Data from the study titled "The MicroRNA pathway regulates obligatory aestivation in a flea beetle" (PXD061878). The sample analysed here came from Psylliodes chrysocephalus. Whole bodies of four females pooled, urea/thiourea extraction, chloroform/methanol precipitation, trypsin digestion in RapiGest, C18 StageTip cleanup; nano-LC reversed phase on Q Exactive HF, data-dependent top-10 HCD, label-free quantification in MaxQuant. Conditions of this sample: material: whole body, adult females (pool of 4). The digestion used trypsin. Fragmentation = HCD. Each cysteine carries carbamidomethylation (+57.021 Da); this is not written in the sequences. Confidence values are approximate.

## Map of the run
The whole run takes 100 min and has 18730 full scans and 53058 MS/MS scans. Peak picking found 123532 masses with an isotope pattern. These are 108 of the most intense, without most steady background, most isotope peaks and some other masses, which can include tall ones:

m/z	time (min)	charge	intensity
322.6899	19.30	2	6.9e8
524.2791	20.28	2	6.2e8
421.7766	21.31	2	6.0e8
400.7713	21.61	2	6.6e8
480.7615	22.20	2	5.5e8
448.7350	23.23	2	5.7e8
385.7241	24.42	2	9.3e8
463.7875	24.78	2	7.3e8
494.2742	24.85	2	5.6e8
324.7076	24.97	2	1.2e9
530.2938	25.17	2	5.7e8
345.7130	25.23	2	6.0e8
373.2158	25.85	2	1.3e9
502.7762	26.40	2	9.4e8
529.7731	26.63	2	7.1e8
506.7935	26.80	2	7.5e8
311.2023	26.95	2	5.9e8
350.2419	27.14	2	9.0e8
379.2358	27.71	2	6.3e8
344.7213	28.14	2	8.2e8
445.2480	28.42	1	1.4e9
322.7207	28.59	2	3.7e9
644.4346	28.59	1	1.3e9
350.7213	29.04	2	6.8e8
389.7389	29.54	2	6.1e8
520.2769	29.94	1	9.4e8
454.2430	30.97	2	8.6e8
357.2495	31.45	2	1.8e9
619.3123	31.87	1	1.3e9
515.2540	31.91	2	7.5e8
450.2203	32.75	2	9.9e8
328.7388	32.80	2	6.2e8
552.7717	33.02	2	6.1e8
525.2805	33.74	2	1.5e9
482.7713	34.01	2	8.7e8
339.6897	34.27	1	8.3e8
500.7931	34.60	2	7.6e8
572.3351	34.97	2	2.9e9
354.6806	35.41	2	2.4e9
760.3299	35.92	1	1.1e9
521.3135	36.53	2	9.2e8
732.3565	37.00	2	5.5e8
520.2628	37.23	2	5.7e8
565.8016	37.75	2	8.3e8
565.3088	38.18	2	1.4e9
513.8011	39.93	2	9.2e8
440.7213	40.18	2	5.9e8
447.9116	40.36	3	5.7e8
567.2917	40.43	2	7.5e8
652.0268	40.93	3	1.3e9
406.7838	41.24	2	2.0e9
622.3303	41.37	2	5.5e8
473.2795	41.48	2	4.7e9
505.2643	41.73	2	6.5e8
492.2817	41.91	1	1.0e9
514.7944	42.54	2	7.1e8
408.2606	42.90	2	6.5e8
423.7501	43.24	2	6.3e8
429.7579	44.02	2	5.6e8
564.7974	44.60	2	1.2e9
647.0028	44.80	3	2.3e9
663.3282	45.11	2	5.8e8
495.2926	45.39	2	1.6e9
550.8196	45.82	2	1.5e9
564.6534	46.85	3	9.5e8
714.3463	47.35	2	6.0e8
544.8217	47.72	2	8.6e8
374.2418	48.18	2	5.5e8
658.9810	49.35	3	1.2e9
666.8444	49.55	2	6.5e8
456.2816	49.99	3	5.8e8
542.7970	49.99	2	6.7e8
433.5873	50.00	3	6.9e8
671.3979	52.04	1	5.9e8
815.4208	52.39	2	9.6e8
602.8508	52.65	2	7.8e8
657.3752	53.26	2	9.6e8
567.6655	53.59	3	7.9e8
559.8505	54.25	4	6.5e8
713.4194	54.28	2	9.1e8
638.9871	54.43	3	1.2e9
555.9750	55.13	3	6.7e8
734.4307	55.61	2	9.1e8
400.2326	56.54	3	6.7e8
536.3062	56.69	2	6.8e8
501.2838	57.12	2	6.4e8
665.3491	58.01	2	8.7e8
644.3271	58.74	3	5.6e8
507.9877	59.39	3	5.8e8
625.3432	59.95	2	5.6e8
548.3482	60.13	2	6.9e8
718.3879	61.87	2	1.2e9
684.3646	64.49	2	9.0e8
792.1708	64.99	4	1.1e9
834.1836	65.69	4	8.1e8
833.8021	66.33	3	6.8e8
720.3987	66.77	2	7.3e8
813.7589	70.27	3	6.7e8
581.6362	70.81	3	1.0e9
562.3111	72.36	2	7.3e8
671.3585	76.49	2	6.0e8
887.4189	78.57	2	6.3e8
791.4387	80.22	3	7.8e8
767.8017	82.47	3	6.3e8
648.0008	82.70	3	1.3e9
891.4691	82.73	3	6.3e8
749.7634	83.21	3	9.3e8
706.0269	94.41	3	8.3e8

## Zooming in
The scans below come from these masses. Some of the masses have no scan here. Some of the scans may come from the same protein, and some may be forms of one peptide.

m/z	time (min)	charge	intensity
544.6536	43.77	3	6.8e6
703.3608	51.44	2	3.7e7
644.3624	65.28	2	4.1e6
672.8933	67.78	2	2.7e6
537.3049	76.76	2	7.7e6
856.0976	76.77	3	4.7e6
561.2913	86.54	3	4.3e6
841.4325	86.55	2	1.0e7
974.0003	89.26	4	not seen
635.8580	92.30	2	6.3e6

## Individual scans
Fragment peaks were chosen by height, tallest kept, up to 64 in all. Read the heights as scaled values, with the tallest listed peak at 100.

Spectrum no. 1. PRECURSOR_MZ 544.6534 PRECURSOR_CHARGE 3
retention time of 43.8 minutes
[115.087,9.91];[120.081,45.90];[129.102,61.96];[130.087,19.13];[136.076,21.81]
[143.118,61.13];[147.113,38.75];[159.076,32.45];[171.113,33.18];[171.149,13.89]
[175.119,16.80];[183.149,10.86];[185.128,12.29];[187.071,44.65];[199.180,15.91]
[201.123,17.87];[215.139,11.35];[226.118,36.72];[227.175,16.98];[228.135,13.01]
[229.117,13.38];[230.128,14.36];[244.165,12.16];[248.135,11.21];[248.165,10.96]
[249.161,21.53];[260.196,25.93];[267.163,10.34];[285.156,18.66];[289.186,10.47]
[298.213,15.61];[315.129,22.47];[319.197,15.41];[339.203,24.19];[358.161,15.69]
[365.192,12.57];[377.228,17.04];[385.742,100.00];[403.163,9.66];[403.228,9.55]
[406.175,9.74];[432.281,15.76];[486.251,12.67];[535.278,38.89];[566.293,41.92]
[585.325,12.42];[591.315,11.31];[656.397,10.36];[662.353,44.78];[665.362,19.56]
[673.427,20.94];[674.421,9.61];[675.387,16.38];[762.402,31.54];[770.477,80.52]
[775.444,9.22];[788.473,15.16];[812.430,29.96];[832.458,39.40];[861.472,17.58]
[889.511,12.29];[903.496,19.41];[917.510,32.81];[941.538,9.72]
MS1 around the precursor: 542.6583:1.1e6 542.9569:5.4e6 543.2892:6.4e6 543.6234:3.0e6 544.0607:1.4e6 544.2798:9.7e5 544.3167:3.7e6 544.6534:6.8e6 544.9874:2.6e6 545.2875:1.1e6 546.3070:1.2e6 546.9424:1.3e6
Peak annotations: 147.113 (y(1) +K) | 319.197 (y(3) +AT) | 432.281 (y(4) +L) | 673.427 (y(6) +QL) | 770.477 (y(7) +P) | 385.742 (y(7)^2) | 762.402 (b(6)) | 861.472 (b(7) +V) | 129.102 (y(1)-H2O) | 130.087 (y(1)-NH3) | 656.397 (y(6)-NH3) | 377.228 (y(7)-NH3^2) | 535.278 (b(9)-NH3^2) | 249.161 (a(2)) | 298.213 (int. LLA) | 339.203 (int. PQL) | 358.161 (int. VEE) | 136.076 (imm Y)
Plausible peptides:
1. IYKVEEVPQLLATK as its M+1 isotope (firm)
From: NADH dehydrogenase [ubiquinone] 1 beta subcomplex subunit 3 (PSYICH_LOCUS14807, A0A9P0DAB4)

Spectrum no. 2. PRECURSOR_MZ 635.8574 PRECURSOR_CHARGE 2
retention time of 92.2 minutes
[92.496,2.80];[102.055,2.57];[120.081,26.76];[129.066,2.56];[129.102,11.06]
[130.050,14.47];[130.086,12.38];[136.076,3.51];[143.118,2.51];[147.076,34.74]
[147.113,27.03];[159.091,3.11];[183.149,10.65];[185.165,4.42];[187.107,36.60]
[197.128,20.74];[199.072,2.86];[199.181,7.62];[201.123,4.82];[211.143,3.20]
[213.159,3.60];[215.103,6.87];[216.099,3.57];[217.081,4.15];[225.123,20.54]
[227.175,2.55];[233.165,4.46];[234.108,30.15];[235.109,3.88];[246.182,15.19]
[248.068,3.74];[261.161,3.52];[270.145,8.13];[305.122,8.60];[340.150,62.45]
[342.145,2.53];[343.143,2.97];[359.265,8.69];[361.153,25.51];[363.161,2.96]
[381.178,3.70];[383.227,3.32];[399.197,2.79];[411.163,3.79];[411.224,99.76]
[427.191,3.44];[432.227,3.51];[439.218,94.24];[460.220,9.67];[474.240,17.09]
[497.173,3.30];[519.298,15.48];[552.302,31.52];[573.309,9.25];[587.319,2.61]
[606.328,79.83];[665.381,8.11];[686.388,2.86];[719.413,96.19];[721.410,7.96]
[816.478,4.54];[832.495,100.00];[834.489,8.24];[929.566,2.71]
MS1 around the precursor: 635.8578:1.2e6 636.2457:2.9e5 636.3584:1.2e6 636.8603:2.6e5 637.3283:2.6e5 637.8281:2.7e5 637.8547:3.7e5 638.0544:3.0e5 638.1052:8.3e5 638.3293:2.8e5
Peak annotations: 147.113 (y(1) +K) | 246.182 (y(2) +V) | 359.265 (y(3) +L) | 519.298 (y(4) +C) | 606.328 (y(5) +S) | 719.413 (y(6) +L) | 832.495 (y(7) +L) | 225.123 (b(2) +(pyro)-QI) | 340.150 (b(3) +D) | 439.218 (b(4) +V) | 552.302 (b(5) +L) | 665.381 (b(6) +L) | 129.102 (y(1)-H2O) | 130.086 (y(1)-NH3) | 197.128 (a(2)) | 411.224 (a(4)) | 185.165 (int. VL-CO) | 187.107 (int. DV-CO) | 199.181 (int. LL-CO) | 201.123 (int. LS) | 213.159 (int. VL) | 215.103 (int. DV) | 227.175 (int. LL) | 248.068 (int. SC) | 343.143 (int. LSC-H2O) | 361.153 (int. LSC) | 460.220 (int. SCLV) | 474.240 (int. LLSC)
Plausible peptides:
1. (pyro)-QIDVLLSCLVK (firm)
From: Protein unc-45 homolog B (PSYICH_LOCUS8269, A0A9P0G9S0)

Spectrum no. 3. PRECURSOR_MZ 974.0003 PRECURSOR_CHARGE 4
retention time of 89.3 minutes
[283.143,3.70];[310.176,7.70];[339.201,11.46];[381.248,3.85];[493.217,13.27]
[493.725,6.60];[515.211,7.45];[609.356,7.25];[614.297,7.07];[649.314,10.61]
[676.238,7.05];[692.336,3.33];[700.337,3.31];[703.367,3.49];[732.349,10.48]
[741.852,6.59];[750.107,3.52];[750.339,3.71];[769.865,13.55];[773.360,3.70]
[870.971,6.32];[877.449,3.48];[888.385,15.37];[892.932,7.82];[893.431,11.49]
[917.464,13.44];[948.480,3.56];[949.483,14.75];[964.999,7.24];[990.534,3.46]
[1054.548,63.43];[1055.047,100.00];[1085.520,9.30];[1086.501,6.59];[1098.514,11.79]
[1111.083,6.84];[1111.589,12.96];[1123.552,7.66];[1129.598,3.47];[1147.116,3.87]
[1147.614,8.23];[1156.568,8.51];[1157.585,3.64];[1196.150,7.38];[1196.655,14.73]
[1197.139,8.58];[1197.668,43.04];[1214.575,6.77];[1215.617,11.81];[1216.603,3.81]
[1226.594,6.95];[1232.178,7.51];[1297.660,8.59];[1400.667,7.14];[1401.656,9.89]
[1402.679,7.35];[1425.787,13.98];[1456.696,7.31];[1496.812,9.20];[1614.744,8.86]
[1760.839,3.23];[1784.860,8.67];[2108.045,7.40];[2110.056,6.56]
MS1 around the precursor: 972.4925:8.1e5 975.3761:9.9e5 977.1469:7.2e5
Peak annotations: 310.176 (y(2) +YK) | 877.449 (y(6)) | 948.480 (y(7) +A) | 1085.520 (y(8) +H) | 1214.575 (y(9) +E) | 1400.667 (y(10) +W) | 1614.744 (y(12) +DV) | 1784.860 (y(14) +GI) | 892.932 (y(14)^2) | 949.483 (y(15)^2 +L) | 2108.045 (y(17) +PL) | 1054.548 (y(17)^2) | 703.367 (y(17)^3) | 1111.083 (y(18)^2 +I) | 1196.150 (y(20)^2 +GL) | 773.360 (b(7)) | 888.385 (b(8) +D) | 1098.514 (b(10) +PL) | 1226.594 (b(11) +Q) | 741.852 (y(11)-NH3^2) | 339.201 (int. PLQ) | 381.248 (int. GLIP) | 609.356 (int. PLLGID) | 893.431 (y(14)^2 M+1) | 1055.047 (y(17)^2 M+1) | 1111.589 (y(18)^2 M+1) | 1196.655 (y(20)^2 M+1)
Plausible peptides:
1. IVTCGNQDPLQATTGLIPLLGIDVWEHAYYLQYK as its M+3 isotope (good)
From: Superoxide dismutase (PSYICH_LOCUS7452, A0A9P0CQ10)

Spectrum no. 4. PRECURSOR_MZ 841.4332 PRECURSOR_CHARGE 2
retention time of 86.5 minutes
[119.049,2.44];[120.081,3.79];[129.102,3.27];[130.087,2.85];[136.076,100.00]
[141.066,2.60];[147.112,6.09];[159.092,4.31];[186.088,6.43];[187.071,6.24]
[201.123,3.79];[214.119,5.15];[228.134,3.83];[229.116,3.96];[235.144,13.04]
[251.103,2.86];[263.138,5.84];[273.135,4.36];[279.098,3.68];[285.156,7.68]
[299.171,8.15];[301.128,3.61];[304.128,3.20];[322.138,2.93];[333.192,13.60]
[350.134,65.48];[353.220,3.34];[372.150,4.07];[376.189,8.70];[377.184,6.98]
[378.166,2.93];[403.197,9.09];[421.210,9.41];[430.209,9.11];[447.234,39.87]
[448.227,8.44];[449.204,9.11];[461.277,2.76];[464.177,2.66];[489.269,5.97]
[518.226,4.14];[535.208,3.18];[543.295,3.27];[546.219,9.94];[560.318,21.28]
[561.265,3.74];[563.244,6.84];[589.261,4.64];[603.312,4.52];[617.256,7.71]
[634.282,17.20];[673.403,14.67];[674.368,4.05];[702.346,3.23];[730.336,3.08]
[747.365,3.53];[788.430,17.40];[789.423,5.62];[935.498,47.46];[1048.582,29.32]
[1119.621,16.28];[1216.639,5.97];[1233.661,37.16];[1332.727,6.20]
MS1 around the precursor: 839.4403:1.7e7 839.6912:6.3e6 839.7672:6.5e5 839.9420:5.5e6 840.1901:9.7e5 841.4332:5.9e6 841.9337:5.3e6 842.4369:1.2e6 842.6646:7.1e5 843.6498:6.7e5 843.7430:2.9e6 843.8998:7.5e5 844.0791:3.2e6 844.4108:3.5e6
Peak annotations: 147.112 (y(1) +K) | 333.192 (y(2) +W) | 447.234 (y(3) +N) | 560.318 (y(4) +I) | 673.403 (y(5) +I) | 788.430 (y(6) +D) | 935.498 (y(7) +F) | 1048.582 (y(8) +I) | 1119.621 (y(9) +A) | 1233.661 (y(10) +N) | 1332.727 (y(11) +V) | 187.071 (b(2) +AD) | 350.134 (b(3) +Y) | 449.204 (b(4) +V) | 563.244 (b(5) +N) | 634.282 (b(6) +A) | 747.365 (b(7) +I) | 129.102 (y(1)-H2O) | 130.087 (y(1)-NH3) | 430.209 (y(3)-NH3) | 543.295 (y(4)-NH3) | 1216.639 (y(10)-NH3) | 546.219 (b(5)-NH3) | 617.256 (b(6)-NH3) | 730.336 (b(7)-NH3) | 322.138 (a(3)) | 421.210 (a(4)) | 186.088 (int. NA) | 201.123 (int. DI-CO) | 214.119 (int. VN) | 228.134 (int. IN) | 229.116 (int. DI) | 235.144 (int. YV-CO) | 251.103 (int. DY-CO) | 263.138 (int. YV) | 273.135 (int. NW-CO) | 279.098 (int. DY) | 285.156 (int. VNA) | 299.171 (int. NAI) | 301.128 (int. NW) | 376.189 (int. IFD) | 377.184 (int. YVN) | 378.166 (int. DYV) | 489.269 (int. IFDI) | 120.081 (imm F) | 136.076 (imm Y) | 159.092 (imm W)
Plausible peptides:
1. ADYVNAIFDIINWK (firm)
From: Superoxide dismutase (PSYICH_LOCUS7452, A0A9P0CQ10)

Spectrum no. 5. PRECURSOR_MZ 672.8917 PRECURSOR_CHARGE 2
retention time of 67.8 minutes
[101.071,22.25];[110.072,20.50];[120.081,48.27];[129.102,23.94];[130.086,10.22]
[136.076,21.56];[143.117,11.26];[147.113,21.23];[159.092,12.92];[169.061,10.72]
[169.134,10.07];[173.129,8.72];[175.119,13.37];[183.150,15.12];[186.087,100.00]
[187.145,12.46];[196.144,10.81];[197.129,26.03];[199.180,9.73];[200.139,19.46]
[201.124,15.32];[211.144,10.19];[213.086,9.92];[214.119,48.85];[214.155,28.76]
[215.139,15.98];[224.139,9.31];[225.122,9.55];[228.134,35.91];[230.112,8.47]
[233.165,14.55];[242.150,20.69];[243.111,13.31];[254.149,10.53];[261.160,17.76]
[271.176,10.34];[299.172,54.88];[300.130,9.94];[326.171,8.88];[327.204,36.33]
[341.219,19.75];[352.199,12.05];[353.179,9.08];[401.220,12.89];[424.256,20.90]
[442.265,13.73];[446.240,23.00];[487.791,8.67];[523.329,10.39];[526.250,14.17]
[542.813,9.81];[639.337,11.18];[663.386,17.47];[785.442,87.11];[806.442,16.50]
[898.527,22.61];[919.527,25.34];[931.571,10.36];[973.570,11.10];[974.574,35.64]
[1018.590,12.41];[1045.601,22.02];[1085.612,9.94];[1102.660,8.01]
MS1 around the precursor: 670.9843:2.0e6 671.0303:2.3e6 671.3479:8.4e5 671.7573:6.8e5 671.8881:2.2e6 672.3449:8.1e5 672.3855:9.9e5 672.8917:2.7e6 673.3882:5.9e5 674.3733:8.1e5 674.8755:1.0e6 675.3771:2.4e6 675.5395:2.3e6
Peak annotations: 147.113 (y(1) +K) | 973.570 (y(8)) | 242.150 (b(2) +QI) | 129.102 (y(1)-H2O) | 130.086 (y(1)-NH3) | 542.813 (y(9)-NH3^2) | 224.139 (b(2)-H2O) | 225.122 (b(2)-NH3) | 352.199 (b(3)-H2O) | 353.179 (b(3)-NH3) | 101.071 (a(1)) | 214.155 (a(2)) | 663.386 (p-NH3^2) | 120.081 (imm F) | 974.574 (y(8) M+1)
Plausible peptides:
1. QIQPILENLFK as its M+2 isotope (tentative)
From: Protein unc-45 homolog B (PSYICH_LOCUS8269, A0A9P0G9S0), if the peptide is right

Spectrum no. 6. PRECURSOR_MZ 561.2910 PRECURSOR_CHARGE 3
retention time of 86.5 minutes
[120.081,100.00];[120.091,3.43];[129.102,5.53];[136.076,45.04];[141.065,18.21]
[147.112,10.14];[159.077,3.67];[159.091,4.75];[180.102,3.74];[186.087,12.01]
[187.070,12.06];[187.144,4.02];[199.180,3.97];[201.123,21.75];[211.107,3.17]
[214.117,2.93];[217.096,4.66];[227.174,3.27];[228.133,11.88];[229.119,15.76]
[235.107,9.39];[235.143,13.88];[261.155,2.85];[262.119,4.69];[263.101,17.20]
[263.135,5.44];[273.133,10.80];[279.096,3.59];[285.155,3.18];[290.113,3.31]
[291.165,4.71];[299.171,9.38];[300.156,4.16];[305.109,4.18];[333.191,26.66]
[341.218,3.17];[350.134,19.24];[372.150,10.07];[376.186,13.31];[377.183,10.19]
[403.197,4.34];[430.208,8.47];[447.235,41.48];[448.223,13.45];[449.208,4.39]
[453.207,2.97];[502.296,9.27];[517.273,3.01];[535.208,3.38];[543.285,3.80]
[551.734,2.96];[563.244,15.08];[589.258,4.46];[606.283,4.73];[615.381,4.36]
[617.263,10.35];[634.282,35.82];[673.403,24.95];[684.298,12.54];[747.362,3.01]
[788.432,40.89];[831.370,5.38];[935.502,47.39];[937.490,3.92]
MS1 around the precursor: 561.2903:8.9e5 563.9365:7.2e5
The same neutral mass as scan 4, at another charge and at about the same time. Shared peaks include scan 4's b(6), b(7), y(1), y(2), y(3), y(5), y(6) and y(7).
Peak annotations: 147.112 (y(1) +K) | 333.191 (y(2) +W) | 447.235 (y(3) +N) | 673.403 (y(5) +II) | 788.432 (y(6) +D) | 935.502 (y(7) +F) | 187.070 (b(2) +AD) | 350.134 (b(3) +Y) | 449.208 (b(4) +V) | 563.244 (b(5) +N) | 634.282 (b(6) +A) | 747.362 (b(7) +I) | 129.102 (y(1)-H2O) | 430.208 (y(3)-NH3) | 543.285 (y(4)-NH3) | 617.263 (b(6)-NH3) | 159.077 (a(2)) | 606.283 (a(6)) | 186.087 (int. NA) | 199.180 (int. II-CO) | 201.123 (int. DI-CO) | 214.117 (int. VN) | 227.174 (int. II) | 228.133 (int. IN) | 229.119 (int. DI) | 235.107 (int. FD-CO) | 263.101 (int. FD) | 279.096 (int. DY) | 285.155 (int. VNA) | 299.171 (int. NAI) | 341.218 (int. IIN) | 376.186 (int. IFD) | 377.183 (int. YVN) | 120.081 (imm F) | 136.076 (imm Y) | 159.091 (imm W)
Plausible peptides:
1. ADYVNAIFDIINWK (firm)
From: Superoxide dismutase (PSYICH_LOCUS7452, A0A9P0CQ10)

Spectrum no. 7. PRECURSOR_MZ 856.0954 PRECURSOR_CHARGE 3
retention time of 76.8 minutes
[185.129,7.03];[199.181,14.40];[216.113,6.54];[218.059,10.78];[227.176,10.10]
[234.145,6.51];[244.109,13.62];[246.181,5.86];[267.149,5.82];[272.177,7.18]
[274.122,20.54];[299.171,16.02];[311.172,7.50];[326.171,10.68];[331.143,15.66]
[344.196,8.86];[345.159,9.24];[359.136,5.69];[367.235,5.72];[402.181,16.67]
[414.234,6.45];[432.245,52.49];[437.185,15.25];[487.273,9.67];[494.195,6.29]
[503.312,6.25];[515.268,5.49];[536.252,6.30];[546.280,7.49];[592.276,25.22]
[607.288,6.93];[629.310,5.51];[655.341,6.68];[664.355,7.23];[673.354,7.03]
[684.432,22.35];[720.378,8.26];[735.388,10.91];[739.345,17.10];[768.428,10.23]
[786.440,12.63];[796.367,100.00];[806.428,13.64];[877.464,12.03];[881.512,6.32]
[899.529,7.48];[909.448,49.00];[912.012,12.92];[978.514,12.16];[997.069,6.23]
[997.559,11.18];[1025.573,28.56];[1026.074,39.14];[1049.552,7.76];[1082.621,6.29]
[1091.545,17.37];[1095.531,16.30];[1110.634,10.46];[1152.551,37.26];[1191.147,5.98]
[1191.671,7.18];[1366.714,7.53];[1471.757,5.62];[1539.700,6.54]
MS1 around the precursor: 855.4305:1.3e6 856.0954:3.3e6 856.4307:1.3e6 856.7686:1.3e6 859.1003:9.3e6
Peak annotations: 234.145 (y(2) +SK) | 432.245 (y(4) +PT) | 592.276 (y(5) +C) | 739.345 (y(6) +F) | 796.367 (y(7) +G) | 909.448 (y(8) +L) | 1095.531 (y(9) +W) | 1152.551 (y(10) +G) | 1539.700 (y(14)) | 227.176 (b(2) +LL) | 786.440 (b(8)) | 899.529 (b(9) +I) | 1471.757 (b(15)) | 414.234 (y(4)-H2O) | 367.235 (b(4)-H2O) | 768.428 (b(8)-H2O) | 881.512 (b(9)-H2O) | 199.181 (a(2)) | 185.129 (int. AI) | 216.113 (int. GW-CO) | 244.109 (int. GW) | 299.171 (int. IQG) | 331.143 (int. SGW) | 359.136 (int. CPT)
Plausible peptides:
1. LLSAQTTAIQGSGWGWLGFCPTSK (firm)
From: Superoxide dismutase (PSYICH_LOCUS7452, A0A9P0CQ10)

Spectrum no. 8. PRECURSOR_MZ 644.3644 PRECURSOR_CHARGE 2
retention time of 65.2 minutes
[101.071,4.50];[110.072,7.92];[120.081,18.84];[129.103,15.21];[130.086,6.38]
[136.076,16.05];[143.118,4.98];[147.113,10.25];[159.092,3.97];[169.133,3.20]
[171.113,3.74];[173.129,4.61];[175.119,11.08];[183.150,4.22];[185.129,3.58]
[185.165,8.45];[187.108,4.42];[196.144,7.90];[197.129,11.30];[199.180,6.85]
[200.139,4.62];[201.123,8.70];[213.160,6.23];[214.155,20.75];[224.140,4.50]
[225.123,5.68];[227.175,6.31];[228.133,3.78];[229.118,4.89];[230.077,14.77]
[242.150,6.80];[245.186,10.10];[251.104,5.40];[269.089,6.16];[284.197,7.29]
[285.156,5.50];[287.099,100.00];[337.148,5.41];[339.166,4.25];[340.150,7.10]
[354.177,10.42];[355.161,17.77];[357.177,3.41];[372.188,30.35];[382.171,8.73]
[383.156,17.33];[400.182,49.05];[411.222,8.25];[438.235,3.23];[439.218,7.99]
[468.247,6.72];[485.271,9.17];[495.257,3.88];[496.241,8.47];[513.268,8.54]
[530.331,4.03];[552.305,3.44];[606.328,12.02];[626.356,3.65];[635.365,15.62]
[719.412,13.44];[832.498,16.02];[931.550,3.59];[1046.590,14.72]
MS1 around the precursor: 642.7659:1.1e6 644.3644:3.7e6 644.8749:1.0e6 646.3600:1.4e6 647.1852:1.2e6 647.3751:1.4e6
Relative to scan 2, the neutral mass is about 17.01 Da heavier. Recurring here: scan 2's y(1), y(5), y(6) and y(7).
Peak annotations: 147.113 (y(1) +K) | 606.328 (y(5)) | 719.412 (y(6) +L) | 832.498 (y(7) +L) | 1046.590 (y(9) +DV) | 242.150 (b(2) +QI) | 357.177 (b(3) +D) | 129.103 (y(1)-H2O) | 130.086 (y(1)-NH3) | 224.140 (b(2)-H2O) | 225.123 (b(2)-NH3) | 339.166 (b(3)-H2O) | 340.150 (b(3)-NH3) | 438.235 (b(4)-H2O) | 439.218 (b(4)-NH3) | 552.305 (b(5)-NH3) | 101.071 (a(1)) | 214.155 (a(2)) | 635.365 (p-H2O^2)
Plausible peptides:
1. QIDVLLSCLVK (good)
From: Protein unc-45 homolog B (PSYICH_LOCUS8269, A0A9P0G9S0)

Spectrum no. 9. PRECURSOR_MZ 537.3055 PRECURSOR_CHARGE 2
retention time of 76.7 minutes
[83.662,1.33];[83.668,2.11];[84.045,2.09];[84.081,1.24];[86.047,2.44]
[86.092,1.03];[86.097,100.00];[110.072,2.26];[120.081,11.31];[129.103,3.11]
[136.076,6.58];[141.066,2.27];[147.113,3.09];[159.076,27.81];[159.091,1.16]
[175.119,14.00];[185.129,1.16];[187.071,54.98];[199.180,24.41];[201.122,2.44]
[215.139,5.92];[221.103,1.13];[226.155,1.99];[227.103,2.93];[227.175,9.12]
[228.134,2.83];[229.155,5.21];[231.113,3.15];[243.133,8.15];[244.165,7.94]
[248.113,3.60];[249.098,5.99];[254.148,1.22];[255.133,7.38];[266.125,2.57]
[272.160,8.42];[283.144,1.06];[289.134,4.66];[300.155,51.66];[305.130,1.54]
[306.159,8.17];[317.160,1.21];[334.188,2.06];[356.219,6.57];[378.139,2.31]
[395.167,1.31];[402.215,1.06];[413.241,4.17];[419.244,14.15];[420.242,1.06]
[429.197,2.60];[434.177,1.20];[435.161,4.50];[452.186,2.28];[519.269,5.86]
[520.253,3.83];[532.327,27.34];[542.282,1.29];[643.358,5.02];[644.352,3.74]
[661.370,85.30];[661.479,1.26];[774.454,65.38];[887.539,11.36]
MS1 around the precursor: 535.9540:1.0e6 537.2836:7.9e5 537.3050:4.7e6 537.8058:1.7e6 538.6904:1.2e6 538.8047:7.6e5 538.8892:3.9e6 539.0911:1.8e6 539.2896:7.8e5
Peak annotations: 175.119 (y(1) +R) | 306.159 (y(2) +M) | 419.244 (y(3) +I) | 532.327 (y(4) +L) | 661.370 (y(5) +E) | 774.454 (y(6) +I) | 887.539 (y(7) +L) | 187.071 (b(2) +DA) | 300.155 (b(3) +L) | 413.241 (b(4) +I) | 542.282 (b(5) +E) | 289.134 (y(2)-NH3) | 402.215 (y(3)-NH3) | 643.358 (y(5)-H2O) | 159.076 (a(2)) | 272.160 (a(3)) | 185.129 (int. AL) | 199.180 (int. LI-CO) | 215.139 (int. IE-CO) | 227.175 (int. LI) | 243.133 (int. IE) | 356.219 (int. LIE) | 84.045 (imm E-H2O) | 86.097 (imm L/I)
Plausible peptides:
1. DALIELIMR (firm)
From: Protein unc-45 homolog B (PSYICH_LOCUS8269, A0A9P0G9S0)

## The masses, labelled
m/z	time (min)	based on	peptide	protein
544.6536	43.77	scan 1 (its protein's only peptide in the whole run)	IYKVEEVPQLLATK as its M+1 isotope	NADH dehydrogenase [ubiquinone] 1 beta subcomplex subunit 3 (A0A9P0DAB4) (rests on one peptide)
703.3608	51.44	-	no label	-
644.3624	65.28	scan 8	QIDVLLSCLVK	Protein unc-45 homolog B (A0A9P0G9S0)
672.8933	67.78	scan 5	QIQPILENLFK as its M+2 isotope (uncertain)	Protein unc-45 homolog B (A0A9P0G9S0), if the peptide is right
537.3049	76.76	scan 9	DALIELIMR	Protein unc-45 homolog B (A0A9P0G9S0)
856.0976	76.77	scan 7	LLSAQTTAIQGSGWGWLGFCPTSK	Superoxide dismutase (A0A9P0CQ10)
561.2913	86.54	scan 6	ADYVNAIFDIINWK	Superoxide dismutase (A0A9P0CQ10)
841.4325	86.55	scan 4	ADYVNAIFDIINWK	Superoxide dismutase (A0A9P0CQ10)
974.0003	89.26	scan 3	IVTCGNQDPLQATTGLIPLLGIDVWEHAYYLQYK as its M+3 isotope	Superoxide dismutase (A0A9P0CQ10)
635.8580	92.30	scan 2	(pyro)-QIDVLLSCLVK	Protein unc-45 homolog B (A0A9P0G9S0)

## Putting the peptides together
- Scans 2, 8 and 9: 2 peptides of Protein unc-45 homolog B (PSYICH_LOCUS8269, A0A9P0G9S0). These scans cover residues 279-289 and 302-310 of its 930 residues. Scan 5 may belong here too.
- Scans 3, 4, 6 and 7: 3 peptides of Superoxide dismutase (PSYICH_LOCUS7452, A0A9P0CQ10). These scans cover residues 128-151, 155-188 and 192-205 of its 216 residues.